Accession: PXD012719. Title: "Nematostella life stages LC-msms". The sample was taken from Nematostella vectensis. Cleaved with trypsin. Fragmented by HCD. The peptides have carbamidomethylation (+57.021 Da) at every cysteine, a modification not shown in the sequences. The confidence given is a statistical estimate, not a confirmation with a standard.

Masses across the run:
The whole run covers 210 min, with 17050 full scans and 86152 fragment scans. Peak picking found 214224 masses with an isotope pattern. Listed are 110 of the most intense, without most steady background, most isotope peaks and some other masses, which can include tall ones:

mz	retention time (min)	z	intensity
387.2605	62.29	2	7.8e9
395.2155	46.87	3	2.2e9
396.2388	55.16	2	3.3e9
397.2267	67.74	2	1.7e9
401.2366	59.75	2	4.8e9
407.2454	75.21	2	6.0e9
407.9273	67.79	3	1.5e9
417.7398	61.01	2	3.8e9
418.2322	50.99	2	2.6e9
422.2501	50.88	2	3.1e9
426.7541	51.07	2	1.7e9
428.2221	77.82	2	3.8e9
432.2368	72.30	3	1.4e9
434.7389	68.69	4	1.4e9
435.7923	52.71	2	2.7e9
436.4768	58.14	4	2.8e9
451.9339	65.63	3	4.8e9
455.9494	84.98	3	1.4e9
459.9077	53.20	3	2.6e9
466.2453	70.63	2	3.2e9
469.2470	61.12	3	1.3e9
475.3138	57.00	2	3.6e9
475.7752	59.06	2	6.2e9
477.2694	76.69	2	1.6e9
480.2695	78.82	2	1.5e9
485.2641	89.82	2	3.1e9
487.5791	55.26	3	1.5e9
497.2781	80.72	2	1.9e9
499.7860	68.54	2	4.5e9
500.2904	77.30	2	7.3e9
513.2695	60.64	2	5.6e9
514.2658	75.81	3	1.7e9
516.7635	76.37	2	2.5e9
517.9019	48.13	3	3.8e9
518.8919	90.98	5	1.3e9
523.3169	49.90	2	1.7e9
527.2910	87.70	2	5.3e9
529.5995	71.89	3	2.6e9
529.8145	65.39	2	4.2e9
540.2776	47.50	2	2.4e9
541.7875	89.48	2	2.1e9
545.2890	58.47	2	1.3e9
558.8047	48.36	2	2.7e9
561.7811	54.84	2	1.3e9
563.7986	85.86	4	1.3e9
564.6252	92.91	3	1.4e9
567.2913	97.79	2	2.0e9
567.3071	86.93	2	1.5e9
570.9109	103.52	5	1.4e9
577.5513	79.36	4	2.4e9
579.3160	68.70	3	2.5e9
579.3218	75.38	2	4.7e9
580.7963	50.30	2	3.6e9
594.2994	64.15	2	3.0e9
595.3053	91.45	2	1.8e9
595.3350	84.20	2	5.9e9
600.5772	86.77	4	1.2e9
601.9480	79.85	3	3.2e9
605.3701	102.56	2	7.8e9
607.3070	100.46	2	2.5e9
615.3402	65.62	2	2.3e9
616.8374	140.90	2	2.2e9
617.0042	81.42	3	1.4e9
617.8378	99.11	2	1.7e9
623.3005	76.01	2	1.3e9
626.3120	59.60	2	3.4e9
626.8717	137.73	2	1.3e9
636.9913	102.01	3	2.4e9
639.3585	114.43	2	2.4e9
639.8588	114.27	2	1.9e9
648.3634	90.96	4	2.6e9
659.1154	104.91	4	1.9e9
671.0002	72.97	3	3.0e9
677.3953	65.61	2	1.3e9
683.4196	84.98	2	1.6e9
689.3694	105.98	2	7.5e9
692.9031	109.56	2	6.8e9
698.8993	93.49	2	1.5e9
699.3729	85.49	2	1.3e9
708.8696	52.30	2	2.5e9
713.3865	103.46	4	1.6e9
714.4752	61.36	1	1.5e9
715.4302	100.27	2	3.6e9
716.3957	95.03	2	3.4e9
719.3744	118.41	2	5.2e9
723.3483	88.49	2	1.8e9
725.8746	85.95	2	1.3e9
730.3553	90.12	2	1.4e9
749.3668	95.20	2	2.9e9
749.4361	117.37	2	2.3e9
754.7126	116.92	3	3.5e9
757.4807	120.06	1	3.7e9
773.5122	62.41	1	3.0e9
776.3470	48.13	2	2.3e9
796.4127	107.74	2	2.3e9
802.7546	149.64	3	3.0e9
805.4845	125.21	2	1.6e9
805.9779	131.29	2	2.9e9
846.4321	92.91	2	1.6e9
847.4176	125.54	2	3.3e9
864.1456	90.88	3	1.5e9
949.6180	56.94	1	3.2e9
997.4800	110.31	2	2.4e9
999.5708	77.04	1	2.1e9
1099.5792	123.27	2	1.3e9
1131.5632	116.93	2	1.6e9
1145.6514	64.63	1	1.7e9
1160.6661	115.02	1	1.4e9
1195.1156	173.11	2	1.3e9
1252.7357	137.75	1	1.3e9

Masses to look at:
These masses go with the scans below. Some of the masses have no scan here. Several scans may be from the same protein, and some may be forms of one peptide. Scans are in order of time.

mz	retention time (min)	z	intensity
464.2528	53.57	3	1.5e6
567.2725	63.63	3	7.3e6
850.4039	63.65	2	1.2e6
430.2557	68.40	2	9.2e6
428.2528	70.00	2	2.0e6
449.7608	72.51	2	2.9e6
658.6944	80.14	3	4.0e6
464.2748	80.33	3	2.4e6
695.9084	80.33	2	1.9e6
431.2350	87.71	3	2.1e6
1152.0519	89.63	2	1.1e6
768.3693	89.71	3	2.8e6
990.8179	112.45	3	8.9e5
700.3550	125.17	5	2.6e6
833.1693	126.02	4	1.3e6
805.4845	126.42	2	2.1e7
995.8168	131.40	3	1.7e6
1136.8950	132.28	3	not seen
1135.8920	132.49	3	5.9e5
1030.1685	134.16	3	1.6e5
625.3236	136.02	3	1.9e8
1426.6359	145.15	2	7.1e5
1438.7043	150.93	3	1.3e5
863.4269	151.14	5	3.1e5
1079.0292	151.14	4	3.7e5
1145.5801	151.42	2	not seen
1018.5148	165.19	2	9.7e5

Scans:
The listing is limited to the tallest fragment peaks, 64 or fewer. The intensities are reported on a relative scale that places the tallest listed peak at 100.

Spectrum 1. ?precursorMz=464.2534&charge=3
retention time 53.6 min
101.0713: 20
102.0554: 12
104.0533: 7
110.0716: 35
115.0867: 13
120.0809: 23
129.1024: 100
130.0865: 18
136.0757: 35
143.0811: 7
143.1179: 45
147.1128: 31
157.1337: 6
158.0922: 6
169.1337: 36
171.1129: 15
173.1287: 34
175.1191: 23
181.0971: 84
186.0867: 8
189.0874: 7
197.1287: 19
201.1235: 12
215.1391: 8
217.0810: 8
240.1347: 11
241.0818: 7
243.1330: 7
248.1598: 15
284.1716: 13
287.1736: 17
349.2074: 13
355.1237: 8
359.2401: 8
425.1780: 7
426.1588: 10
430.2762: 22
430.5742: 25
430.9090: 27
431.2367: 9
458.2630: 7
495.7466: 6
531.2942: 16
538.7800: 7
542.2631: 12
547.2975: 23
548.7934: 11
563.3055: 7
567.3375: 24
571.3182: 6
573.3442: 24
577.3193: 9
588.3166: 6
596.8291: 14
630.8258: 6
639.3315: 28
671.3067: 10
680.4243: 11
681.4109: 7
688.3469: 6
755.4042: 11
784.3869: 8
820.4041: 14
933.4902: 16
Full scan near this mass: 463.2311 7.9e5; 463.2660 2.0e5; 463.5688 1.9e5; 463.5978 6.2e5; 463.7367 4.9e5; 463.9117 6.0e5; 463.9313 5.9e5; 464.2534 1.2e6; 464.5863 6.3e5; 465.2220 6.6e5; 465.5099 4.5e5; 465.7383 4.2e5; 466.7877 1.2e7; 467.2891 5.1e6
Top candidate: LSEKLDQLDTTK (almost certain, 99%)
Peak assignments: 147.1128 -> y1, 248.1598 -> y2, 349.2074 -> y3, 577.3193 -> y5, 820.4041 -> y7, 933.4902 -> y8, 531.2942 -> y9²⁺, 639.3315 -> y11²⁺, 201.1235 -> b2, 458.2630 -> b4, 129.1024 -> y1-H2O, 130.0865 -> y1-NH3, 688.3469 -> y6-NH3, 630.8258 -> y11-NH3²⁺, 173.1287 -> a2, 101.0713 -> immonium Q, 102.0554 -> immonium E

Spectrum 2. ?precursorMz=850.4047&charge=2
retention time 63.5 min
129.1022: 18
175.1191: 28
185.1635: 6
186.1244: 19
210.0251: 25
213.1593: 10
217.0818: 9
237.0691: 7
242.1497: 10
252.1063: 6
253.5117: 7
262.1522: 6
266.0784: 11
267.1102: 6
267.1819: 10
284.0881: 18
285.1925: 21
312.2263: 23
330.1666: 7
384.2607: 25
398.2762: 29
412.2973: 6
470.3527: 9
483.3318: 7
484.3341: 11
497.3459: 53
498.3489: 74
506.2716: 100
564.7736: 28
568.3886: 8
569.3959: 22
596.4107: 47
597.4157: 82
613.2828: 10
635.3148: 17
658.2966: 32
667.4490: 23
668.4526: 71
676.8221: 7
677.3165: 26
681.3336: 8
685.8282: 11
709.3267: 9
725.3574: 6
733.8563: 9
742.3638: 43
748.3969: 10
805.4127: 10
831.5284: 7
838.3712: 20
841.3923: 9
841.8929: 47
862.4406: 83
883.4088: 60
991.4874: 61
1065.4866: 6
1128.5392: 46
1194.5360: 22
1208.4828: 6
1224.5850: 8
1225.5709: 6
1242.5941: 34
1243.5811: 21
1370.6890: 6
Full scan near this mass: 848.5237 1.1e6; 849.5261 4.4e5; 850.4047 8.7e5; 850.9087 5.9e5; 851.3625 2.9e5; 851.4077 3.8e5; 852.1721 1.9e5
Top candidate: TDIQNHEGGLEPFSR (almost certain, 99%)
Peak assignments: 175.1191 -> y1, 262.1522 -> y2, 506.2716 -> y4, 635.3148 -> y5, 748.3969 -> y6, 805.4127 -> y7, 862.4406 -> y8, 991.4874 -> y9, 1128.5392 -> y10, 564.7736 -> y10²⁺, 1242.5941 -> y11, 685.8282 -> y12²⁺, 742.3638 -> y13²⁺, 217.0818 -> b2, 330.1666 -> b3, 709.3267 -> b6, 838.3712 -> b7, 1065.4866 -> b10, 1194.5360 -> b11, 1224.5850 -> y11-H2O, 1225.5709 -> y11-NH3, 613.2828 -> y11-NH3²⁺, 676.8221 -> y12-H2O²⁺, 677.3165 -> y12-NH3²⁺, 733.8563 -> y13-NH3²⁺, 681.3336 -> a6, 841.3923 -> prec-H2O²⁺, 841.8929 -> prec-NH3²⁺, 242.1497 -> int(IQ), 267.1102 -> int(HE)

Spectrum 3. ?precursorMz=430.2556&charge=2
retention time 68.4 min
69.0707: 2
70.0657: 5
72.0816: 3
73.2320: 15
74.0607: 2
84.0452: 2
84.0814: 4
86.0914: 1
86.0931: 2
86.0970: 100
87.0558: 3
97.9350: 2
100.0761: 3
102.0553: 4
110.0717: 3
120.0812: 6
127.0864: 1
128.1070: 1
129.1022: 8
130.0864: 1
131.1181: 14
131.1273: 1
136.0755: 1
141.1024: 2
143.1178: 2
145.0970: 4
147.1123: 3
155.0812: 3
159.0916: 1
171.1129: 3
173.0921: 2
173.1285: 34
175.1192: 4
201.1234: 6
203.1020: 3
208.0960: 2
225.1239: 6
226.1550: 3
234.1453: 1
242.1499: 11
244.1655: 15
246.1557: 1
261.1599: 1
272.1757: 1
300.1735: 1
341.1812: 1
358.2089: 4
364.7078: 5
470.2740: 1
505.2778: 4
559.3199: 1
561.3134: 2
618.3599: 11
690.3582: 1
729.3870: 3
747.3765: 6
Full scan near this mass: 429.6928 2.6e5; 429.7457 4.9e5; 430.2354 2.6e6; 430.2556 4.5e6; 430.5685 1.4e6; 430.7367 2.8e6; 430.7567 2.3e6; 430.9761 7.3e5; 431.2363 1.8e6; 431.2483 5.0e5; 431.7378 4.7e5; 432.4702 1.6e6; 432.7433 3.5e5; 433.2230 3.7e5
Top candidate: LQLFNPK (almost certain, 99%)
Peak assignments: 147.1123 -> y1, 244.1655 -> y2, 358.2089 -> y3, 505.2778 -> y4, 618.3599 -> y5, 242.1499 -> b2, 129.1022 -> y1-H2O, 130.0864 -> y1-NH3, 226.1550 -> y2-H2O, 341.1812 -> y3-NH3, 729.3870 -> y6-NH3, 225.1239 -> b2-NH3, 261.1599 -> int(LF), 70.0657 -> immonium P, 84.0452 -> immonium Q-NH3, 84.0814 -> immonium K-NH3, 86.0970 -> immonium L/I, 87.0558 -> immonium N, 120.0812 -> immonium F

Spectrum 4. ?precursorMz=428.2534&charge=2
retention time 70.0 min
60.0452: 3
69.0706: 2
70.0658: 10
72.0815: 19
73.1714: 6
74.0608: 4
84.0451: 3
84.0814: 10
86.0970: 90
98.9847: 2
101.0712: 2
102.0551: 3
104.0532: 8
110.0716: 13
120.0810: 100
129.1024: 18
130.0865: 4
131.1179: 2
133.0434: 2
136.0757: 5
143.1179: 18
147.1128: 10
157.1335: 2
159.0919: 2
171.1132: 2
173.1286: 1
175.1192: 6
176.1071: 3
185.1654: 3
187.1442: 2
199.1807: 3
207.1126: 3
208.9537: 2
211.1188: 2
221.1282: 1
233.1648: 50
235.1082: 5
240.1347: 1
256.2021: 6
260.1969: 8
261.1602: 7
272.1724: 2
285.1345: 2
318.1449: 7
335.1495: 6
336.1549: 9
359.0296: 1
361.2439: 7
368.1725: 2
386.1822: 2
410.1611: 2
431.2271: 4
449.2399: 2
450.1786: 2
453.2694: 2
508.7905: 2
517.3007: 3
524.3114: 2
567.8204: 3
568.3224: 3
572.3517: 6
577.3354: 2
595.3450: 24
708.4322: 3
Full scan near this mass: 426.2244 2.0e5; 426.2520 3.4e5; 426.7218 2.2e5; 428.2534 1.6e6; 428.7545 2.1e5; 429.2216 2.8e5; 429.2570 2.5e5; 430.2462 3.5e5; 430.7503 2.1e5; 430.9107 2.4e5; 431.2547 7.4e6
Top candidate: FIAYTLK (almost certain, 99%)
Peak assignments: 147.1128 -> y1, 260.1969 -> y2, 361.2439 -> y3, 524.3114 -> y4, 595.3450 -> y5, 708.4322 -> y6, 261.1602 -> b2, 129.1024 -> y1-H2O, 130.0865 -> y1-NH3, 577.3354 -> y5-H2O, 233.1648 -> a2, 207.1126 -> int(AY-CO), 235.1082 -> int(AY), 318.1449 -> int(AYT-H2O), 336.1549 -> int(AYT), 449.2399 -> int(IAYT), 74.0608 -> immonium T, 84.0814 -> immonium K-NH3, 86.0970 -> immonium L/I, 120.0810 -> immonium F, 136.0757 -> immonium Y

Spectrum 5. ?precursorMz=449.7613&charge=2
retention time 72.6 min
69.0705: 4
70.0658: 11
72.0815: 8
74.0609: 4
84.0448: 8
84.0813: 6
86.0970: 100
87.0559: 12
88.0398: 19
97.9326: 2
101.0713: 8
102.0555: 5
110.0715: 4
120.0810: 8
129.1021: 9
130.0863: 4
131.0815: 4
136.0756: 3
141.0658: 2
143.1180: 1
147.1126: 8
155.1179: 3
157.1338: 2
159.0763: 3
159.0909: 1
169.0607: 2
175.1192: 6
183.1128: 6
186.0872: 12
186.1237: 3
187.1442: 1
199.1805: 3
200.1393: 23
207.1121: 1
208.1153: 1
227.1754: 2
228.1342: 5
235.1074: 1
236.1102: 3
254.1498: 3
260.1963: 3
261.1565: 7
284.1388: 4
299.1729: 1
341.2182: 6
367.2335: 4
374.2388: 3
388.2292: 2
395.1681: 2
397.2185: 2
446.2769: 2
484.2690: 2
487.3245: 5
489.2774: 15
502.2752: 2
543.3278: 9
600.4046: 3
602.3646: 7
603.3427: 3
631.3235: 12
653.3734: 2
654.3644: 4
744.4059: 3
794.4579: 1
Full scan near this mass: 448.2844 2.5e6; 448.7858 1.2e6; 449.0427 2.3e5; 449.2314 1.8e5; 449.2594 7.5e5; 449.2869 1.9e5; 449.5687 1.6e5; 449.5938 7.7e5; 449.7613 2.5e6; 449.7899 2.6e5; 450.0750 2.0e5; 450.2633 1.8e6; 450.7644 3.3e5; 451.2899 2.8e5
Top candidate: NLQPWLK (highly likely, 95%)
Peak assignments: 147.1126 -> y1, 260.1963 -> y2, 446.2769 -> y3, 543.3278 -> y4, 228.1342 -> b2, 129.1021 -> y1-H2O, 130.0863 -> y1-NH3, 654.3644 -> y5-NH3, 87.0559 -> a1, 200.1393 -> a2, 284.1388 -> int(PW), 70.0658 -> immonium P, 84.0448 -> immonium Q-NH3, 84.0813 -> immonium K-NH3, 86.0970 -> immonium L/I, 101.0713 -> immonium Q, 159.0909 -> immonium W

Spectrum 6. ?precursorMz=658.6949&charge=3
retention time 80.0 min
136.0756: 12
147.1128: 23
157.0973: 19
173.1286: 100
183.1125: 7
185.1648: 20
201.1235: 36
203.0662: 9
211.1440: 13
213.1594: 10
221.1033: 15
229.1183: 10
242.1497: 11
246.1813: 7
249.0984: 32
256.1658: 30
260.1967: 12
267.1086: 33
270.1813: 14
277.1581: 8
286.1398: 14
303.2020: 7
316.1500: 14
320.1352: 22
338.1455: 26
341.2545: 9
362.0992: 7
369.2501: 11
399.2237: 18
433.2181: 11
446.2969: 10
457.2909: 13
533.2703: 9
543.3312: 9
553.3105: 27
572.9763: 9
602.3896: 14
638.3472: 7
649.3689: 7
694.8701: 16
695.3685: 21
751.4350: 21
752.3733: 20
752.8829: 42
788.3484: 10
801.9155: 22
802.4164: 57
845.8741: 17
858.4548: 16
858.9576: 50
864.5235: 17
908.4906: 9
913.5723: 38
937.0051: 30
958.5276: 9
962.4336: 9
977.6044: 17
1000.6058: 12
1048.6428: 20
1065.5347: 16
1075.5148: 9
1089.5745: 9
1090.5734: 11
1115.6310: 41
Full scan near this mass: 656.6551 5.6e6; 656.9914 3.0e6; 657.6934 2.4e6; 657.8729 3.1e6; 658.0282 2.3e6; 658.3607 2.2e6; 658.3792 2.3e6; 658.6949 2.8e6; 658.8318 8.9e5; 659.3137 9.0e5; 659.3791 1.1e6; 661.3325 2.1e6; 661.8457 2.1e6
Top candidate: unidentified
Several fragments fit a peptide of similar m/z: EHALLAYTLGVK (2+, m/z 657.87): 147.1128 -> y1, 246.1813 -> y2, 267.1086 -> b2, 303.2020 -> y3, 338.1455 -> b3, 751.4350 -> y7, 864.5235 -> y8, 977.6044 -> y9, 1048.6428 -> y10

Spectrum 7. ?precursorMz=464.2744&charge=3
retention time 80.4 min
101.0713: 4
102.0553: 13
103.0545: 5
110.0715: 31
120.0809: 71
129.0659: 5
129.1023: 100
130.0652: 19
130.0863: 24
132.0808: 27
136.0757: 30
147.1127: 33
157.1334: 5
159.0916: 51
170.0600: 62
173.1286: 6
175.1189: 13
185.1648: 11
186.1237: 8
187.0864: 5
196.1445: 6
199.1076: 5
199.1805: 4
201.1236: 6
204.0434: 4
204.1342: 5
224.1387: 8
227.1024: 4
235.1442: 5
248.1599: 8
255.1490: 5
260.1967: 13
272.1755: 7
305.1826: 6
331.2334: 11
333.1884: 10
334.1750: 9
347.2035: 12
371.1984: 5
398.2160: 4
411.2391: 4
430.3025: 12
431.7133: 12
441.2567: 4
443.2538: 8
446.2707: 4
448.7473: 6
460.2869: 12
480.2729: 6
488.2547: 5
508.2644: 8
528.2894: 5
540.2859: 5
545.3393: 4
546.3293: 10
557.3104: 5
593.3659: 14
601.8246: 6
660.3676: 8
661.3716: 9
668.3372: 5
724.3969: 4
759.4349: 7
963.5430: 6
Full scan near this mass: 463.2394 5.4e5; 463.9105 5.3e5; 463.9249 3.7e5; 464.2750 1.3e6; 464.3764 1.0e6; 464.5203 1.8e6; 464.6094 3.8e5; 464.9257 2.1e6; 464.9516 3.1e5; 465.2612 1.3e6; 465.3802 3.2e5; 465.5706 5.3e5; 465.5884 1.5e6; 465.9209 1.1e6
Top candidate: WIKEQIYVALK (almost certain, 99%)
Peak assignments: 147.1127 -> y1, 260.1967 -> y2, 331.2334 -> y3, 430.3025 -> y4, 593.3659 -> y5, 963.5430 -> y8, 546.3293 -> y9²⁺, 557.3104 -> b4, 129.1023 -> y1-H2O, 130.0863 -> y1-NH3, 411.2391 -> b3-NH3, 540.2859 -> b4-NH3, 668.3372 -> b5-NH3, 272.1755 -> a2, 334.1750 -> int(YVA), 101.0713 -> immonium Q, 102.0553 -> immonium E, 136.0757 -> immonium Y, 159.0916 -> immonium W

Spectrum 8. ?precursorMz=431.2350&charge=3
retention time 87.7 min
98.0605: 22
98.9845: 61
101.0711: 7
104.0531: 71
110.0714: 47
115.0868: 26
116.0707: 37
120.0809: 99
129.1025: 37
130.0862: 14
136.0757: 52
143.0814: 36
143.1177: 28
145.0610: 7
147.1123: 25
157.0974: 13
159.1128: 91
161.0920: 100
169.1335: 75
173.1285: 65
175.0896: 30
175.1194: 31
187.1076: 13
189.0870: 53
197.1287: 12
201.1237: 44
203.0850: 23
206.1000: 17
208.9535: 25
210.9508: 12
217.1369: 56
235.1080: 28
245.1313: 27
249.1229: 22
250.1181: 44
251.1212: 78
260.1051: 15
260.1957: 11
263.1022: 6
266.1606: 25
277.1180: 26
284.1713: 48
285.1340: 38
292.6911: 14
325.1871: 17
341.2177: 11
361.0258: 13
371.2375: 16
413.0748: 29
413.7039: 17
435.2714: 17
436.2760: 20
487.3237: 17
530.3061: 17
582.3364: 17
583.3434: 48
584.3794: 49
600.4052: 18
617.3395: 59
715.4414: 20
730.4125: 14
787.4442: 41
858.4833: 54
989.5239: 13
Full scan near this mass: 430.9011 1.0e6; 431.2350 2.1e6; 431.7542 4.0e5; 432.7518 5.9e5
Top candidate: TSLMAGLSVFHK isolated at M+1 (almost certain, 99%)
Peak assignments: 147.1123 -> y1, 284.1713 -> y2, 530.3061 -> y4, 617.3395 -> y5, 787.4442 -> y7, 858.4833 -> y8, 989.5239 -> y9, 189.0870 -> b2, 129.1025 -> y1-H2O, 130.0862 -> y1-NH3, 266.1606 -> y2-H2O, 161.0920 -> a2, 260.1051 -> int(MAG), 104.0531 -> immonium M, 110.0714 -> immonium H, 120.0809 -> immonium F

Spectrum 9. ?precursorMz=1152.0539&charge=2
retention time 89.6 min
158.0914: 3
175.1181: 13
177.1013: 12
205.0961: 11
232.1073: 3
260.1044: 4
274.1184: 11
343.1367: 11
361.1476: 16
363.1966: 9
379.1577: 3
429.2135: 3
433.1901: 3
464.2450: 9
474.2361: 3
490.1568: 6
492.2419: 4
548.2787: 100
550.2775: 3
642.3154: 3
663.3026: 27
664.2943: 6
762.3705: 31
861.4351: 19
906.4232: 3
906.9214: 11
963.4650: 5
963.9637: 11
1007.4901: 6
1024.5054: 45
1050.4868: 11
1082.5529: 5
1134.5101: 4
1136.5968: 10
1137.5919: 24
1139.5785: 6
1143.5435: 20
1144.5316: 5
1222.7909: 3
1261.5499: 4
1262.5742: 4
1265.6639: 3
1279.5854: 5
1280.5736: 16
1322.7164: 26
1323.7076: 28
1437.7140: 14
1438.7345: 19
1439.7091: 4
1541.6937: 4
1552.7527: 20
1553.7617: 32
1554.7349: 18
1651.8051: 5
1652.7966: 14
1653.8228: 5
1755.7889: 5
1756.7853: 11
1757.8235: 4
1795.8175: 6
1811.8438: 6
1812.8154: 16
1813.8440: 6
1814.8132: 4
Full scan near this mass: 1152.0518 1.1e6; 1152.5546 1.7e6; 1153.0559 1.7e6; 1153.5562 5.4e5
Top candidate: GFSSLCVDDGKIYVVDGQTSR (almost certain, 99%)
Peak assignments: 175.1181 -> y1, 363.1966 -> y3, 548.2787 -> y5, 663.3026 -> y6, 762.3705 -> y7, 861.4351 -> y8, 1024.5054 -> y9, 1137.5919 -> y10, 1265.6639 -> y11, 1322.7164 -> y12, 1437.7140 -> y13, 1552.7527 -> y14, 1651.8051 -> y15, 1811.8438 -> y16, 906.4232 -> y16²⁺, 205.0961 -> b2, 379.1577 -> b4, 492.2419 -> b5, 1279.5854 -> b12, 1755.7889 -> b16, 1812.8154 -> b17, 906.9214 -> b17²⁺, 158.0914 -> y1-NH3, 1007.4901 -> y9-NH3, 274.1184 -> b3-H2O, 361.1476 -> b4-H2O, 474.2361 -> b5-H2O, 1262.5742 -> b12-NH3, 1795.8175 -> b17-NH3, 177.1013 -> a2, 464.2450 -> a5, 1143.5435 -> prec-NH3²⁺, 260.1044 -> int(CV), 490.1568 -> int(CVDD), 1553.7617 -> y14 iso1

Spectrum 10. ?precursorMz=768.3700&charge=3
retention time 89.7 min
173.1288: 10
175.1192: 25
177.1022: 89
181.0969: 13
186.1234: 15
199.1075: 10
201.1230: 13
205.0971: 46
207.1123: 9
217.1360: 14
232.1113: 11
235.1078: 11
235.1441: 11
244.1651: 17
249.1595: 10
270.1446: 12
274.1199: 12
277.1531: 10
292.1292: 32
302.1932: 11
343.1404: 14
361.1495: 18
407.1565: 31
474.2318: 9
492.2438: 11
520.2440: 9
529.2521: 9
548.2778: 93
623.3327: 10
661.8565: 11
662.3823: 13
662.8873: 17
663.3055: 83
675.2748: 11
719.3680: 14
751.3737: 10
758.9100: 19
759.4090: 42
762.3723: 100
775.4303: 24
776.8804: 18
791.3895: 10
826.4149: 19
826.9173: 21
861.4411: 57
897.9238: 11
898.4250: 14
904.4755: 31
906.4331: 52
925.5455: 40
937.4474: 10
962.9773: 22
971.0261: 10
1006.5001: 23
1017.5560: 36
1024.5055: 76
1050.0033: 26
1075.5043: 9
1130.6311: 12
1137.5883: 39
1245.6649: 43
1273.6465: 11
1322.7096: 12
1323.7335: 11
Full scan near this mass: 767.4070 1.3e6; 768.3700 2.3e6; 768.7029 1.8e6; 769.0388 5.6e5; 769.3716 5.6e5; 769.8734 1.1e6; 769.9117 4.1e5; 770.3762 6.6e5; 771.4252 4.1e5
The same neutral mass as scan 9, at another charge and at about the same time. The peaks in common include that scan's y5, y6, y7, y8, y9, y10, y12 and y16²⁺.
Top candidate: GFSSLCVDDGKIYVVDGQTSR (almost certain, 99%)
Peak assignments: 175.1192 -> y1, 548.2778 -> y5, 663.3055 -> y6, 762.3723 -> y7, 861.4411 -> y8, 1024.5055 -> y9, 1137.5883 -> y10, 1322.7096 -> y12, 661.8565 -> y12²⁺, 719.3680 -> y13²⁺, 776.8804 -> y14²⁺, 826.4149 -> y15²⁺, 906.4331 -> y16²⁺, 962.9773 -> y17²⁺, 1006.5001 -> y18²⁺, 1050.0033 -> y19²⁺, 205.0971 -> b2, 292.1292 -> b3, 492.2438 -> b5, 274.1199 -> b3-H2O, 361.1495 -> b4-H2O, 474.2318 -> b5-H2O, 897.9238 -> b17-H2O²⁺, 177.1022 -> a2, 173.1288 -> int(SL-CO), 186.1234 -> int(GK), 201.1230 -> int(SL), 207.1123 -> int(FS-CO), 235.1078 -> int(FS), 249.1595 -> int(IY-CO), 277.1531 -> int(IY), 826.9173 -> y15²⁺ iso1, 898.4250 -> b17-H2O²⁺ iso1

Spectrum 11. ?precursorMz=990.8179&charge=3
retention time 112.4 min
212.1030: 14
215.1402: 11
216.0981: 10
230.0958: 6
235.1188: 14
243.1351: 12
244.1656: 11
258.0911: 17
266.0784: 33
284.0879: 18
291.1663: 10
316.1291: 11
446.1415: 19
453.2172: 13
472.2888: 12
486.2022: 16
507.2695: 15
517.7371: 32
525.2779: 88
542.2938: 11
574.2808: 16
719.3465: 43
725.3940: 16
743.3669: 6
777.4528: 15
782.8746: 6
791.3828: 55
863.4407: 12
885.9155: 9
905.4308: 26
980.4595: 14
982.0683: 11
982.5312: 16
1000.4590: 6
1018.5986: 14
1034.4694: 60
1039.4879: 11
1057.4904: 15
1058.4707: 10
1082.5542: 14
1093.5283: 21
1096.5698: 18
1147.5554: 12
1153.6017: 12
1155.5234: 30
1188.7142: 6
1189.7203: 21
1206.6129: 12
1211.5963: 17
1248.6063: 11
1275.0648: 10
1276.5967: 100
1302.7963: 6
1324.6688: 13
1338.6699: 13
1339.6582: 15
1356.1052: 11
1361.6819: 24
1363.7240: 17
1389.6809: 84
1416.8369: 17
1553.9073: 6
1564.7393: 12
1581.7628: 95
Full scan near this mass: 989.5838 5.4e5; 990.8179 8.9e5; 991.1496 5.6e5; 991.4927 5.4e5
Top candidate: RNEYGVWELEIPCLDNGSLSIPHGSK (almost certain, 99%)
Peak assignments: 291.1663 -> y3, 525.2779 -> y5, 725.3940 -> y7, 982.5312 -> y10, 1096.5698 -> y11, 1211.5963 -> y12, 1581.7628 -> y15, 791.3828 -> y15²⁺, 719.3465 -> b6, 905.4308 -> b7, 453.2172 -> b7²⁺, 1034.4694 -> b8, 517.7371 -> b8²⁺, 1147.5554 -> b9, 574.2808 -> b9²⁺, 1276.5967 -> b10, 1389.6809 -> b11, 507.2695 -> y5-H2O, 1564.7393 -> y15-NH3, 782.8746 -> y15-NH3²⁺, 1058.4707 -> b18-NH3²⁺, 1248.6063 -> a10, 1361.6819 -> a11, 215.1402 -> int(EL-CO), 230.0958 -> int(PC-CO), 235.1188 -> int(PH), 243.1351 -> int(EL), 258.0911 -> int(PC), 316.1291 -> int(WE), 486.2022 -> int(PCLD)

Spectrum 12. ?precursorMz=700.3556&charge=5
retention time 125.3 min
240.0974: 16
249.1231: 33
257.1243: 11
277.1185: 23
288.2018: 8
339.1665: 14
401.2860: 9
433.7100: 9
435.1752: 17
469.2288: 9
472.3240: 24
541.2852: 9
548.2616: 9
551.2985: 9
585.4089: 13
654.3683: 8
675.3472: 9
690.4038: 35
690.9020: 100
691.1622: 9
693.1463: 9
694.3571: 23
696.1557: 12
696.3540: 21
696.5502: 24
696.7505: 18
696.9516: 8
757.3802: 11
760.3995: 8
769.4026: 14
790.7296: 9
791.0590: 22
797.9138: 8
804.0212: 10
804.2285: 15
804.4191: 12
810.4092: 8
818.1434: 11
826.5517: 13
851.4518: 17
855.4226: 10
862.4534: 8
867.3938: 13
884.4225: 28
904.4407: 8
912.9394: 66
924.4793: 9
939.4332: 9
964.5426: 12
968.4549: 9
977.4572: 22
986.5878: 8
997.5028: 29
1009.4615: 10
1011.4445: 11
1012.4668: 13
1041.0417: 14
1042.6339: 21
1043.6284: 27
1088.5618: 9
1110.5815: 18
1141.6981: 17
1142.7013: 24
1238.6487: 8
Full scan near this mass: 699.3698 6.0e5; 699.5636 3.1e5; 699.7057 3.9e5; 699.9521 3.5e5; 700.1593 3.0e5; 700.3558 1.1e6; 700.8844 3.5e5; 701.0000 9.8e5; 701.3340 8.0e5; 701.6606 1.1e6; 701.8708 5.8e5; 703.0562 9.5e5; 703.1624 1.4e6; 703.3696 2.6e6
Top candidate: QVYIHNEAAVTGMPHNIVDGFLEVADRLEEK isolated at M+3 (about even, 45%)
Peak assignments: 1088.5618 -> y9, 810.4092 -> y14²⁺, 1041.0417 -> y18²⁺, 694.3571 -> y18³⁺, 790.7296 -> y21³⁺, 884.4225 -> b7, 867.3938 -> b7-NH3, 433.7100 -> b7-H2O²⁺, 469.2288 -> b8-H2O²⁺, 1009.4615 -> b9-NH3, 696.1557 -> prec-H2O⁵⁺, 696.3540 -> prec-NH3⁵⁺, 696.5502 -> prec-NH3⁵⁺ iso1, 696.7505 -> prec-NH3⁵⁺ iso2, 696.9516 -> prec-NH3⁵⁺ iso3, 791.0590 -> y21³⁺ iso1

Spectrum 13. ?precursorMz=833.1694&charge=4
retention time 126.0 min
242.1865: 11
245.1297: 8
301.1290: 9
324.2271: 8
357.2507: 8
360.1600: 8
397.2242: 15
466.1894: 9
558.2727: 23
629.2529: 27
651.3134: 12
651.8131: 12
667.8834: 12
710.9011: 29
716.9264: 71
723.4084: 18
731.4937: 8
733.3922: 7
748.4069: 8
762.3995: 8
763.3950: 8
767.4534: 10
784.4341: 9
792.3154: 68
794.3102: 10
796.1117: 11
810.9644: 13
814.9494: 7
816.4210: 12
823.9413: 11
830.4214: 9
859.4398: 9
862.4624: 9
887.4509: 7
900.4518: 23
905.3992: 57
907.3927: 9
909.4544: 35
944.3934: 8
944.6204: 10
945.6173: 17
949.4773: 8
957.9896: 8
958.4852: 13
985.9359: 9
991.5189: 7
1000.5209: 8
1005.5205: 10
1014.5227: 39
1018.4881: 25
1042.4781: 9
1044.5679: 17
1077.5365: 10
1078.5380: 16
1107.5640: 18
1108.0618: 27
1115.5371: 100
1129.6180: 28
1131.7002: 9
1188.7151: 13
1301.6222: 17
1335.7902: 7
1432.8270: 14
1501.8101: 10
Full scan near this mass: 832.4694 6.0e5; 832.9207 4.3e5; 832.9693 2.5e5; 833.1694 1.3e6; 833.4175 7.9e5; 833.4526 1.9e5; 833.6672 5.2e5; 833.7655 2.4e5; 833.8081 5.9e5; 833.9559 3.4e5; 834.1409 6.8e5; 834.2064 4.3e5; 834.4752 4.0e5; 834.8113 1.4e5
Top candidate: IKLPHGAQGLEDGDLDGTPIWPLIYYCMR isolated at M+1 (highly likely, 90%)
Peak assignments: 466.1894 -> y3, 629.2529 -> y4, 792.3154 -> y5, 905.3992 -> y6, 1018.4881 -> y7, 1115.5371 -> y8, 558.2727 -> y8²⁺, 1301.6222 -> y9, 651.3134 -> y9²⁺, 949.4773 -> y15²⁺, 242.1865 -> b2, 830.4214 -> b16²⁺, 909.4544 -> b18²⁺, 957.9896 -> b19²⁺, 1014.5227 -> b20²⁺, 1107.5640 -> b21²⁺, 900.4518 -> b18-H2O²⁺, 1005.5205 -> b20-H2O²⁺, 324.2271 -> int(PLI), 397.2242 -> int(PIW), 651.8131 -> y9²⁺ iso1, 958.4852 -> b19²⁺ iso1, 1108.0618 -> b21²⁺ iso1

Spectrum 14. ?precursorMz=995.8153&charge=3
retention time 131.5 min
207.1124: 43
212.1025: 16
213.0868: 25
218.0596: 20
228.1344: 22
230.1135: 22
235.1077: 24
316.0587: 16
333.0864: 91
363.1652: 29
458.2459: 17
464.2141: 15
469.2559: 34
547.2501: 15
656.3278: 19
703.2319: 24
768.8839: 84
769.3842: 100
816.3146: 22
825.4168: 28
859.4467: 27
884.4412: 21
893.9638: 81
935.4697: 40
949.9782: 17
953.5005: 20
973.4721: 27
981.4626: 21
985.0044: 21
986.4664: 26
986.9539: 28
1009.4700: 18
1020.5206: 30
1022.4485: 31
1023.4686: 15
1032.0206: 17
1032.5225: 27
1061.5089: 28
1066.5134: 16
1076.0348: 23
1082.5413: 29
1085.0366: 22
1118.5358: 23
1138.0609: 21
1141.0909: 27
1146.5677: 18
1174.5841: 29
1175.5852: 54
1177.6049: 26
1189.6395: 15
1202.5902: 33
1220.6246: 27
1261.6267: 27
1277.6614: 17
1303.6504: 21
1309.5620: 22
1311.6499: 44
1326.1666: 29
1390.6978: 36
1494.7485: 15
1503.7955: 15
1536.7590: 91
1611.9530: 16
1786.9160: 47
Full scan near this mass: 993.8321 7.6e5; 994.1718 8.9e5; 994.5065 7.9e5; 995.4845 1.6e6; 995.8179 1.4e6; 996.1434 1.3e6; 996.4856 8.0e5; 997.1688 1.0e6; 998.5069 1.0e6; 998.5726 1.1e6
Top candidate: CGDPDSALQAVGYIPQHLSDFKDFFR isolated at M+2 (highly likely, 90%)
Peak assignments: 469.2559 -> y3, 859.4467 -> y6, 1061.5089 -> y8, 1174.5841 -> y9, 1311.6499 -> y10, 656.3278 -> y10²⁺, 1536.7590 -> y12, 768.8839 -> y12²⁺, 935.4697 -> y15²⁺, 985.0044 -> y16²⁺, 1020.5206 -> y17²⁺, 1141.0909 -> y19²⁺, 1326.1666 -> y23²⁺, 884.4412 -> y23³⁺, 218.0596 -> b2, 333.0864 -> b3, 703.2319 -> b7, 816.3146 -> b8, 1076.0348 -> y18-NH3²⁺, 228.1344 -> int(AVG), 769.3842 -> y12²⁺ iso1, 1175.5852 -> y9 iso1

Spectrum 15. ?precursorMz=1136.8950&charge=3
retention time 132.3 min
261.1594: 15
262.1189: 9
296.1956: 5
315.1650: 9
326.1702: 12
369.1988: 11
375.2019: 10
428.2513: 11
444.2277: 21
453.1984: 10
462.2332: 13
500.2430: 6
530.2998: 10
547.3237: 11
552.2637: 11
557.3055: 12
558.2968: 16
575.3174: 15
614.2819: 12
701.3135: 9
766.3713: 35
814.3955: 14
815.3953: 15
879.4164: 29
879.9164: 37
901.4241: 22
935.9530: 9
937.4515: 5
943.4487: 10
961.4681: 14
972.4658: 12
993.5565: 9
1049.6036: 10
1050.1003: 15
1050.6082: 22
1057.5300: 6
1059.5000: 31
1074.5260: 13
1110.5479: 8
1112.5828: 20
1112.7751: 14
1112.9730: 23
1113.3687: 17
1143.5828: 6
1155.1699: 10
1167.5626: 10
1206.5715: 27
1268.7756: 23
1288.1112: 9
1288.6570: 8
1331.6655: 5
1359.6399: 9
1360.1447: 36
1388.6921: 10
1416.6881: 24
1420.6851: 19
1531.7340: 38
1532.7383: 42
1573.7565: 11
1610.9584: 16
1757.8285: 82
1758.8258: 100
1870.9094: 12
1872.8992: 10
Top candidate: IFNSLLGAQ[Deamidated]ESVEFLPEPEVFSASSLNMHGR isolated at M+2 (highly likely, 85%)
Peak assignments: 369.1988 -> y3, 500.2430 -> y4, 614.2819 -> y5, 814.3955 -> y7, 901.4241 -> y8, 972.4658 -> y9, 1059.5000 -> y10, 1206.5715 -> y11, 1531.7340 -> y14, 766.3713 -> y14²⁺, 1757.8285 -> y16, 879.4164 -> y16²⁺, 1870.9094 -> y17, 935.9530 -> y17²⁺, 1360.1447 -> y25²⁺, 1416.6881 -> y26²⁺, 1573.7565 -> y29²⁺, 261.1594 -> b2, 375.2019 -> b3, 462.2332 -> b4, 575.3174 -> b5, 444.2277 -> b4-H2O, 557.3055 -> b5-H2O, 558.2968 -> b5-NH3, 1057.5300 -> b10-NH3, 547.3237 -> a5, 262.1189 -> int(FN), 315.1650 -> int(NSL), 326.1702 -> int(PEV), 428.2513 -> int(NSLL), 453.1984 -> int(PEPE), 552.2637 -> int(PEPEV), 815.3953 -> y7 iso1, 879.9164 -> y16²⁺ iso1, 1532.7383 -> y14 iso1, 1758.8258 -> y16 iso1

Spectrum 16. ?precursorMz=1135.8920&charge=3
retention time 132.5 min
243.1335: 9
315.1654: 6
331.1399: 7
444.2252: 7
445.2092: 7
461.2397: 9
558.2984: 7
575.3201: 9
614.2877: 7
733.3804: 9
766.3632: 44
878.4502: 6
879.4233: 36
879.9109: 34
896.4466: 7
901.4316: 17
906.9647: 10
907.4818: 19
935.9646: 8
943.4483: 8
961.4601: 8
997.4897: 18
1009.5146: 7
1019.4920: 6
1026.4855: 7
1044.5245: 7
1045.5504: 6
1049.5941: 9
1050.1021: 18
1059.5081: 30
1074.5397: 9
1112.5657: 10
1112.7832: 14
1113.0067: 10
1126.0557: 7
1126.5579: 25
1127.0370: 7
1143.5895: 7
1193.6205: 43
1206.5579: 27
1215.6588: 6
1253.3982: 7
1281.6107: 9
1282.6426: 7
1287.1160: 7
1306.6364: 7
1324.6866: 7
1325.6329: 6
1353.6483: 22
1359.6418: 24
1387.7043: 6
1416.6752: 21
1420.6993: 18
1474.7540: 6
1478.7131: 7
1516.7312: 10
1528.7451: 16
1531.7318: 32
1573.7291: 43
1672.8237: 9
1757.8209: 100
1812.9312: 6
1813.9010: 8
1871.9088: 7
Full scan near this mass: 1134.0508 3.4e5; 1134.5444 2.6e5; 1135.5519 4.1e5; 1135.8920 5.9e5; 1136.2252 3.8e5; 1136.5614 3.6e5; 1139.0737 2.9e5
Top candidate: IFNSLLGAQESVEFLPEPEVFSASSLNMHGR (highly likely, 90%)
Peak assignments: 614.2877 -> y5, 901.4316 -> y8, 1059.5081 -> y10, 1206.5579 -> y11, 1531.7318 -> y14, 766.3632 -> y14²⁺, 1757.8209 -> y16, 879.4233 -> y16²⁺, 935.9646 -> y17²⁺, 1359.6418 -> y25²⁺, 575.3201 -> b5, 1416.6752 -> y13-H2O, 1287.1160 -> y23-NH3²⁺, 444.2252 -> b4-H2O, 445.2092 -> b4-NH3, 558.2984 -> b5-NH3, 1143.5895 -> b11-NH3, 315.1654 -> int(NSL)

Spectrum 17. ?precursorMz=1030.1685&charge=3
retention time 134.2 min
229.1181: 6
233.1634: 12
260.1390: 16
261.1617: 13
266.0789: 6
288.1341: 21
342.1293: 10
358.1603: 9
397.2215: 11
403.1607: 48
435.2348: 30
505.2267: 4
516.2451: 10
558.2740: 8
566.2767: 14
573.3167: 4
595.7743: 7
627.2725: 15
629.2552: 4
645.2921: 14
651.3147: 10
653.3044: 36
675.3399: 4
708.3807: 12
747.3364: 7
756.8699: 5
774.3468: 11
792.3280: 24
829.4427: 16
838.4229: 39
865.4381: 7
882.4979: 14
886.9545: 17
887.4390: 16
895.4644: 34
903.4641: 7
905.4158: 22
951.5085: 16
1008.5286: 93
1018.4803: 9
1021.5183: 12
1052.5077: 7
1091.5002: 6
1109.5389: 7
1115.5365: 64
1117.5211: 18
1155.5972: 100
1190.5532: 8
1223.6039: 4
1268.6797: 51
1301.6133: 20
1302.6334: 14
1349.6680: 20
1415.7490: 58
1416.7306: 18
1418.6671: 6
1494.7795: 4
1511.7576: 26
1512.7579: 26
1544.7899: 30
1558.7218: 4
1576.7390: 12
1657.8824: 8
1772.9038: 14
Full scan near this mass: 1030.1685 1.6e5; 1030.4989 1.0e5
Top candidate: LPHGAQGLEDGDLDGTPIWPLIYYCMR isolated at M+1 (highly likely, 90%)
Peak assignments: 629.2552 -> y4, 792.3280 -> y5, 905.4158 -> y6, 1115.5365 -> y8, 558.2740 -> y8²⁺, 1301.6133 -> y9, 651.3147 -> y9²⁺, 1511.7576 -> y11, 903.4641 -> b9, 1018.4803 -> b10, 1190.5532 -> b12, 595.7743 -> b12²⁺, 1418.6671 -> b14, 1576.7390 -> b16, 1558.7218 -> b16-H2O, 1302.6334 -> b24-H2O²⁺, 358.1603 -> int(LED), 397.2215 -> int(PIW), 1512.7579 -> y11 iso1

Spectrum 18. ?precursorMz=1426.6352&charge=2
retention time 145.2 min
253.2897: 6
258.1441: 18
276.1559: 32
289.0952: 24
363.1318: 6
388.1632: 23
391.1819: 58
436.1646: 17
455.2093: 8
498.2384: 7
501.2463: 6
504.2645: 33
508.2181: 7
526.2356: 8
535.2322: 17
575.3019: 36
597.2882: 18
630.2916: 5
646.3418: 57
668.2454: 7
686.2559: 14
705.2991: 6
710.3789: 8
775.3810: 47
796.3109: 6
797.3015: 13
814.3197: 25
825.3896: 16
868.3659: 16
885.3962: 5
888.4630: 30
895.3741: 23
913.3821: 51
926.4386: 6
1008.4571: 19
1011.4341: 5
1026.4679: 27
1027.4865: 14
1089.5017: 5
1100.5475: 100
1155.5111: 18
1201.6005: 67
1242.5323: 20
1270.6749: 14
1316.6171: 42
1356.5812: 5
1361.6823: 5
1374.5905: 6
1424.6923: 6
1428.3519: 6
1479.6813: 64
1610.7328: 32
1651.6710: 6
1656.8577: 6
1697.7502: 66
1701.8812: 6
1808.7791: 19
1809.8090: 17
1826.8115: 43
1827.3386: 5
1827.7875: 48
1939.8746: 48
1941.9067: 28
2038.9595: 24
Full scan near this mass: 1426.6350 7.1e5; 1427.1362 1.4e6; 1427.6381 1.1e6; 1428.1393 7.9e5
Top candidate: AGSYFCQVIESMYDTPDIEAAIDEK (almost certain, 99%)
Peak assignments: 276.1559 -> y2, 391.1819 -> y3, 504.2645 -> y4, 575.3019 -> y5, 646.3418 -> y6, 775.3810 -> y7, 888.4630 -> y8, 1100.5475 -> y10, 1201.6005 -> y11, 1316.6171 -> y12, 1479.6813 -> y13, 1610.7328 -> y14, 1697.7502 -> y15, 1826.8115 -> y16, 1939.8746 -> y17, 2038.9595 -> y18, 526.2356 -> b5, 686.2559 -> b6, 814.3197 -> b7, 913.3821 -> b8, 1026.4679 -> b9, 1155.5111 -> b10, 1242.5323 -> b11, 1651.6710 -> b14, 258.1441 -> y2-H2O, 1808.7791 -> y16-H2O, 508.2181 -> b5-H2O, 668.2454 -> b6-H2O, 796.3109 -> b7-H2O, 797.3015 -> b7-NH3, 895.3741 -> b8-H2O, 1008.4571 -> b9-H2O, 885.3962 -> a8, 289.0952 -> int(CQ), 388.1632 -> int(CQV), 436.1646 -> int(FCQ), 455.2093 -> int(PDIE), 501.2463 -> int(CQVI), 535.2322 -> int(FCQV), 597.2882 -> int(PDIEAA)

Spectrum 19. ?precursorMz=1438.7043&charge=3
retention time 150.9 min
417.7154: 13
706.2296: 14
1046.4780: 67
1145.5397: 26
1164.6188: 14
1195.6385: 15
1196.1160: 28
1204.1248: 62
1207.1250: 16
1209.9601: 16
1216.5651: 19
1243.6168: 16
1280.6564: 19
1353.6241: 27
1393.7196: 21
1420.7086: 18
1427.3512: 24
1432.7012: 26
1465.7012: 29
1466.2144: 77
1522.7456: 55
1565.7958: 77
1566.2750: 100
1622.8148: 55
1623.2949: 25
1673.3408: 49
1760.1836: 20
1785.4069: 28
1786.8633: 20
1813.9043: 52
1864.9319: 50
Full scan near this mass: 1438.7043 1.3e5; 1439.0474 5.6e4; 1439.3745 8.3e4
Top candidate: MYYQTGPQTLSLGSGCN[Deamidated]QVGVILHELLHAVGFWHEQSR (more likely than not, 70%); or MYYQTGPQTLSLGSGCNQ[Deamidated]VGVILHELLHAVGFWHEQSR (less likely, 15%)
Peak assignments, taking the likeliest candidate: 1046.4780 -> y8, 1145.5397 -> y9, 1353.6241 -> y11, 1466.2144 -> y26²⁺, 1522.7456 -> y27²⁺, 1566.2750 -> y28²⁺, 1622.8148 -> y29²⁺, 1673.3408 -> y30²⁺, 1864.9319 -> y34²⁺, 1432.7012 -> prec-H2O³⁺

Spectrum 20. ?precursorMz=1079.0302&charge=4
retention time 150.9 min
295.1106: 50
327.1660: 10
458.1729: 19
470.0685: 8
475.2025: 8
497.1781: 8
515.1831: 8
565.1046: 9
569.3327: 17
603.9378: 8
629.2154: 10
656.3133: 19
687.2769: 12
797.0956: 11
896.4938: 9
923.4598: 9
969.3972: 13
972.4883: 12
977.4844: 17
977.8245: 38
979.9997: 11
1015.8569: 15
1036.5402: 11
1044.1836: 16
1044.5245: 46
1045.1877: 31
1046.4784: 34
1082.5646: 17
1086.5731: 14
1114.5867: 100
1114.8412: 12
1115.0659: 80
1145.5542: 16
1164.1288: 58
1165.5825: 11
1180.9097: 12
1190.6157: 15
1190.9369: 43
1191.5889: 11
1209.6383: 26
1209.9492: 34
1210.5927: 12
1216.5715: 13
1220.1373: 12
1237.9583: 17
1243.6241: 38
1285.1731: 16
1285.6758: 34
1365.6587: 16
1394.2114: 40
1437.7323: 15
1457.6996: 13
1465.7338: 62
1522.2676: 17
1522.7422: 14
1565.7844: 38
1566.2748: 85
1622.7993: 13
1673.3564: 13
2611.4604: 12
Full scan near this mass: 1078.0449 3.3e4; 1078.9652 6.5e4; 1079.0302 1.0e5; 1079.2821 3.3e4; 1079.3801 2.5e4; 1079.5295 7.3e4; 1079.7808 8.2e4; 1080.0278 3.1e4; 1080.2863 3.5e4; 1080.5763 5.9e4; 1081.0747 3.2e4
Top candidate: MYYQTGPQTLSLGSGCNQVGVILHELLHAVGFWHEQSR (highly likely, 90%)
Peak assignments: 656.3133 -> y5, 1046.4784 -> y8, 1145.5542 -> y9, 1216.5715 -> y10, 923.4598 -> y15²⁺, 979.9997 -> y16²⁺, 1036.5402 -> y17²⁺, 1114.5867 -> y19²⁺, 1164.1288 -> y20²⁺, 1285.1731 -> y22²⁺, 1465.7338 -> y26²⁺, 977.4844 -> y26³⁺, 1522.2676 -> y27²⁺, 1565.7844 -> y28²⁺, 1044.1836 -> y28³⁺, 1190.6157 -> y32³⁺, 295.1106 -> b2, 458.1729 -> b3, 687.2769 -> b5, 969.3972 -> b8, 1365.6587 -> b12-H2O, 327.1660 -> int(PQT), 977.8245 -> y26³⁺ iso1, 1044.5245 -> y28³⁺ iso1, 1285.6758 -> y22²⁺ iso1, 1566.2748 -> y28²⁺ iso1

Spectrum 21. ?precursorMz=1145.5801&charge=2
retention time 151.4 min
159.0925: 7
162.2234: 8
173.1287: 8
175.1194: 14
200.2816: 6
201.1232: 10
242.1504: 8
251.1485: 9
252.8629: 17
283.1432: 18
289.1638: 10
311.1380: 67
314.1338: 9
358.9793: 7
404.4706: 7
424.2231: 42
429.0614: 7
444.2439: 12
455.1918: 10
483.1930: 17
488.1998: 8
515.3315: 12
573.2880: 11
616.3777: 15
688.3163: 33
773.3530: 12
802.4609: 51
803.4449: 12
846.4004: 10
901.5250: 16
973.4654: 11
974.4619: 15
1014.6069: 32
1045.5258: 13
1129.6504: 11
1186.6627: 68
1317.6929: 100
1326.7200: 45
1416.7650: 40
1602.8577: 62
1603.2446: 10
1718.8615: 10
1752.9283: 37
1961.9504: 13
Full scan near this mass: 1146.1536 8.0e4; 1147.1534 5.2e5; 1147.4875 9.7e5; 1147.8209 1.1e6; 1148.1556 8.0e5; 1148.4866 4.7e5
Top candidate: SLKDEDWVMGDIVWTLINR (almost certain, 99%)
Peak assignments: 175.1194 -> y1, 289.1638 -> y2, 515.3315 -> y4, 616.3777 -> y5, 802.4609 -> y6, 901.5250 -> y7, 1014.6069 -> y8, 1129.6504 -> y9, 1186.6627 -> y10, 1317.6929 -> y11, 1416.7650 -> y12, 1602.8577 -> y13, 1961.9504 -> y16, 1045.5258 -> y17²⁺, 201.1232 -> b2, 444.2439 -> b4, 573.2880 -> b5, 688.3163 -> b6, 973.4654 -> b8, 173.1287 -> a2, 488.1998 -> int(KDED), 159.0925 -> immonium W

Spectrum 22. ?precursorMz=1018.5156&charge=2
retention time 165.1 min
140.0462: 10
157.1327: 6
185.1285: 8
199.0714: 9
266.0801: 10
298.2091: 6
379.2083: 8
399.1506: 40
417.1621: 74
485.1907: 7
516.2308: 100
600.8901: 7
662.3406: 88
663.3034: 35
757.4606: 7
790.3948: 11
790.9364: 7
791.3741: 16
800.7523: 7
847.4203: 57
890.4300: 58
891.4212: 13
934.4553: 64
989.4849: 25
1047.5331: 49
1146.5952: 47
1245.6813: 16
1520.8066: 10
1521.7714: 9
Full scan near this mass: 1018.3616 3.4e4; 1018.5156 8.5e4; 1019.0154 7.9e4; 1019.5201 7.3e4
Top candidate: [Acetyl]-ASSEVFQVVLSGGAPWGFR (almost certain, 99%)
Peak assignments: 379.2083 -> y3, 662.3406 -> y5, 790.3948 -> y7, 847.4203 -> y8, 934.4553 -> y9, 1047.5331 -> y10, 1146.5952 -> y11, 1245.6813 -> y12, 1520.8066 -> y14, 417.1621 -> b4, 516.2308 -> b5, 663.3034 -> b6, 890.4300 -> b8, 989.4849 -> b9, 399.1506 -> b4-H2O

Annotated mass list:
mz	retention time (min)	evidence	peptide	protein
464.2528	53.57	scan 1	LSEKLDQLDTTK	Nuclear pore protein (A7S3U8)
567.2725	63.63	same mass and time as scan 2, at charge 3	TDIQNHEGGLEPFSR	1,4-alpha-glucan branching enzyme (A7S1S6)
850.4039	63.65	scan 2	TDIQNHEGGLEPFSR	1,4-alpha-glucan branching enzyme (A7S1S6)
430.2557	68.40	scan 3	LQLFNPK	Uncharacterized protein (A7SJ78)
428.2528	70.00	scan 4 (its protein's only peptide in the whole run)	FIAYTLK	Enhancer of mRNA-decapping protein 4 WD40 repeat region domain-containing protein (A7S824) (rests on one peptide)
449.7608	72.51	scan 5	NLQPWLK	Uncharacterized protein (A7SJ78)
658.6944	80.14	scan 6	unknown	-
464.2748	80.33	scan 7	WIKEQIYVALK	Uncharacterized protein (A7SJ78)
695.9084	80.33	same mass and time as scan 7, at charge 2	WIKEQIYVALK	Uncharacterized protein (A7SJ78)
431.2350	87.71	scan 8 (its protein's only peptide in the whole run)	TSLMAGLSVFHK isolated at M+1	DNA primase (A7SFT3) (rests on one peptide)
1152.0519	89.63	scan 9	GFSSLCVDDGKIYVVDGQTSR	Uncharacterized protein (A7SJ78)
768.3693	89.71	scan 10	GFSSLCVDDGKIYVVDGQTSR	Uncharacterized protein (A7SJ78)
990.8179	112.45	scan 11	RNEYGVWELEIPCLDNGSLSIPHGSK	1,4-alpha-glucan branching enzyme (A7S1S6)
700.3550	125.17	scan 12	QVYIHNEAAVTGMPHNIVDGFLEVADRLEEK isolated at M+3 (only a guess)	Nuclear pore protein (A7S3U8), if the peptide is right
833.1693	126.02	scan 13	IKLPHGAQGLEDGDLDGTPIWPLIYYCMR isolated at M+1	Nuclear pore protein (A7S3U8)
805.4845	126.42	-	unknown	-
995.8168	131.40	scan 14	CGDPDSALQAVGYIPQHLSDFKDFFR isolated at M+2	Nuclear pore protein (A7S3U8)
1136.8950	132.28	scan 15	IFNSLLGAQ[Deamidated]ESVEFLPEPEVFSASSLNMHGR isolated at M+2	Nuclear pore protein (A7S3U8)
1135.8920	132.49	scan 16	IFNSLLGAQESVEFLPEPEVFSASSLNMHGR	Nuclear pore protein (A7S3U8)
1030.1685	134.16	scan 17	LPHGAQGLEDGDLDGTPIWPLIYYCMR isolated at M+1	Nuclear pore protein (A7S3U8)
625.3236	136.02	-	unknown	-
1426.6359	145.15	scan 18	AGSYFCQVIESMYDTPDIEAAIDEK	Uncharacterized protein (A7SJ78)
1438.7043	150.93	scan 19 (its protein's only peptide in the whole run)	MYYQTGPQTLSLGSGCN[Deamidated]QVGVILHELLHAVGFWHEQSR (uncertain)	Metalloendopeptidase (A7RSP5) (rests on one peptide)
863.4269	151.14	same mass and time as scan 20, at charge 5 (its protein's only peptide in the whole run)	MYYQTGPQTLSLGSGCNQVGVILHELLHAVGFWHEQSR	Metalloendopeptidase (A7RSP5) (rests on one peptide)
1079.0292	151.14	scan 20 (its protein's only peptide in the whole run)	MYYQTGPQTLSLGSGCNQVGVILHELLHAVGFWHEQSR	Metalloendopeptidase (A7RSP5) (rests on one peptide)
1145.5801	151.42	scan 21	SLKDEDWVMGDIVWTLINR	1,4-alpha-glucan branching enzyme (A7S1S6)
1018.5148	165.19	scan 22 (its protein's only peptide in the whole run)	[Acetyl]-ASSEVFQVVLSGGAPWGFR	PDZ domain-containing protein (A7T1F1) (rests on one peptide)

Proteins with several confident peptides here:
- Scans 1, 13, 14, 15, 16 and 17: 5 peptides of Nuclear pore protein (NEMVEDRAFT_v1g242660, A7S3U8). These scans cover residues 71-82, 141-171 and 294-348 of its 817 residues. Scan 12 may belong here too.
- Scans 2, 11 and 21: 3 peptides of 1,4-alpha-glucan branching enzyme (NEMVEDRAFT_v1g165393, A7S1S6). These scans cover residues 36-50, 95-120 and 430-448 of its 686 residues.
- Scans 3, 5, 7, 9, 10 and 18: 5 peptides of Uncharacterized protein (NEMVEDRAFT_v1g245614, A7SJ78). These scans cover residues 5-11, 38-48, 131-155, 251-257 and 371-391 of its 485 residues.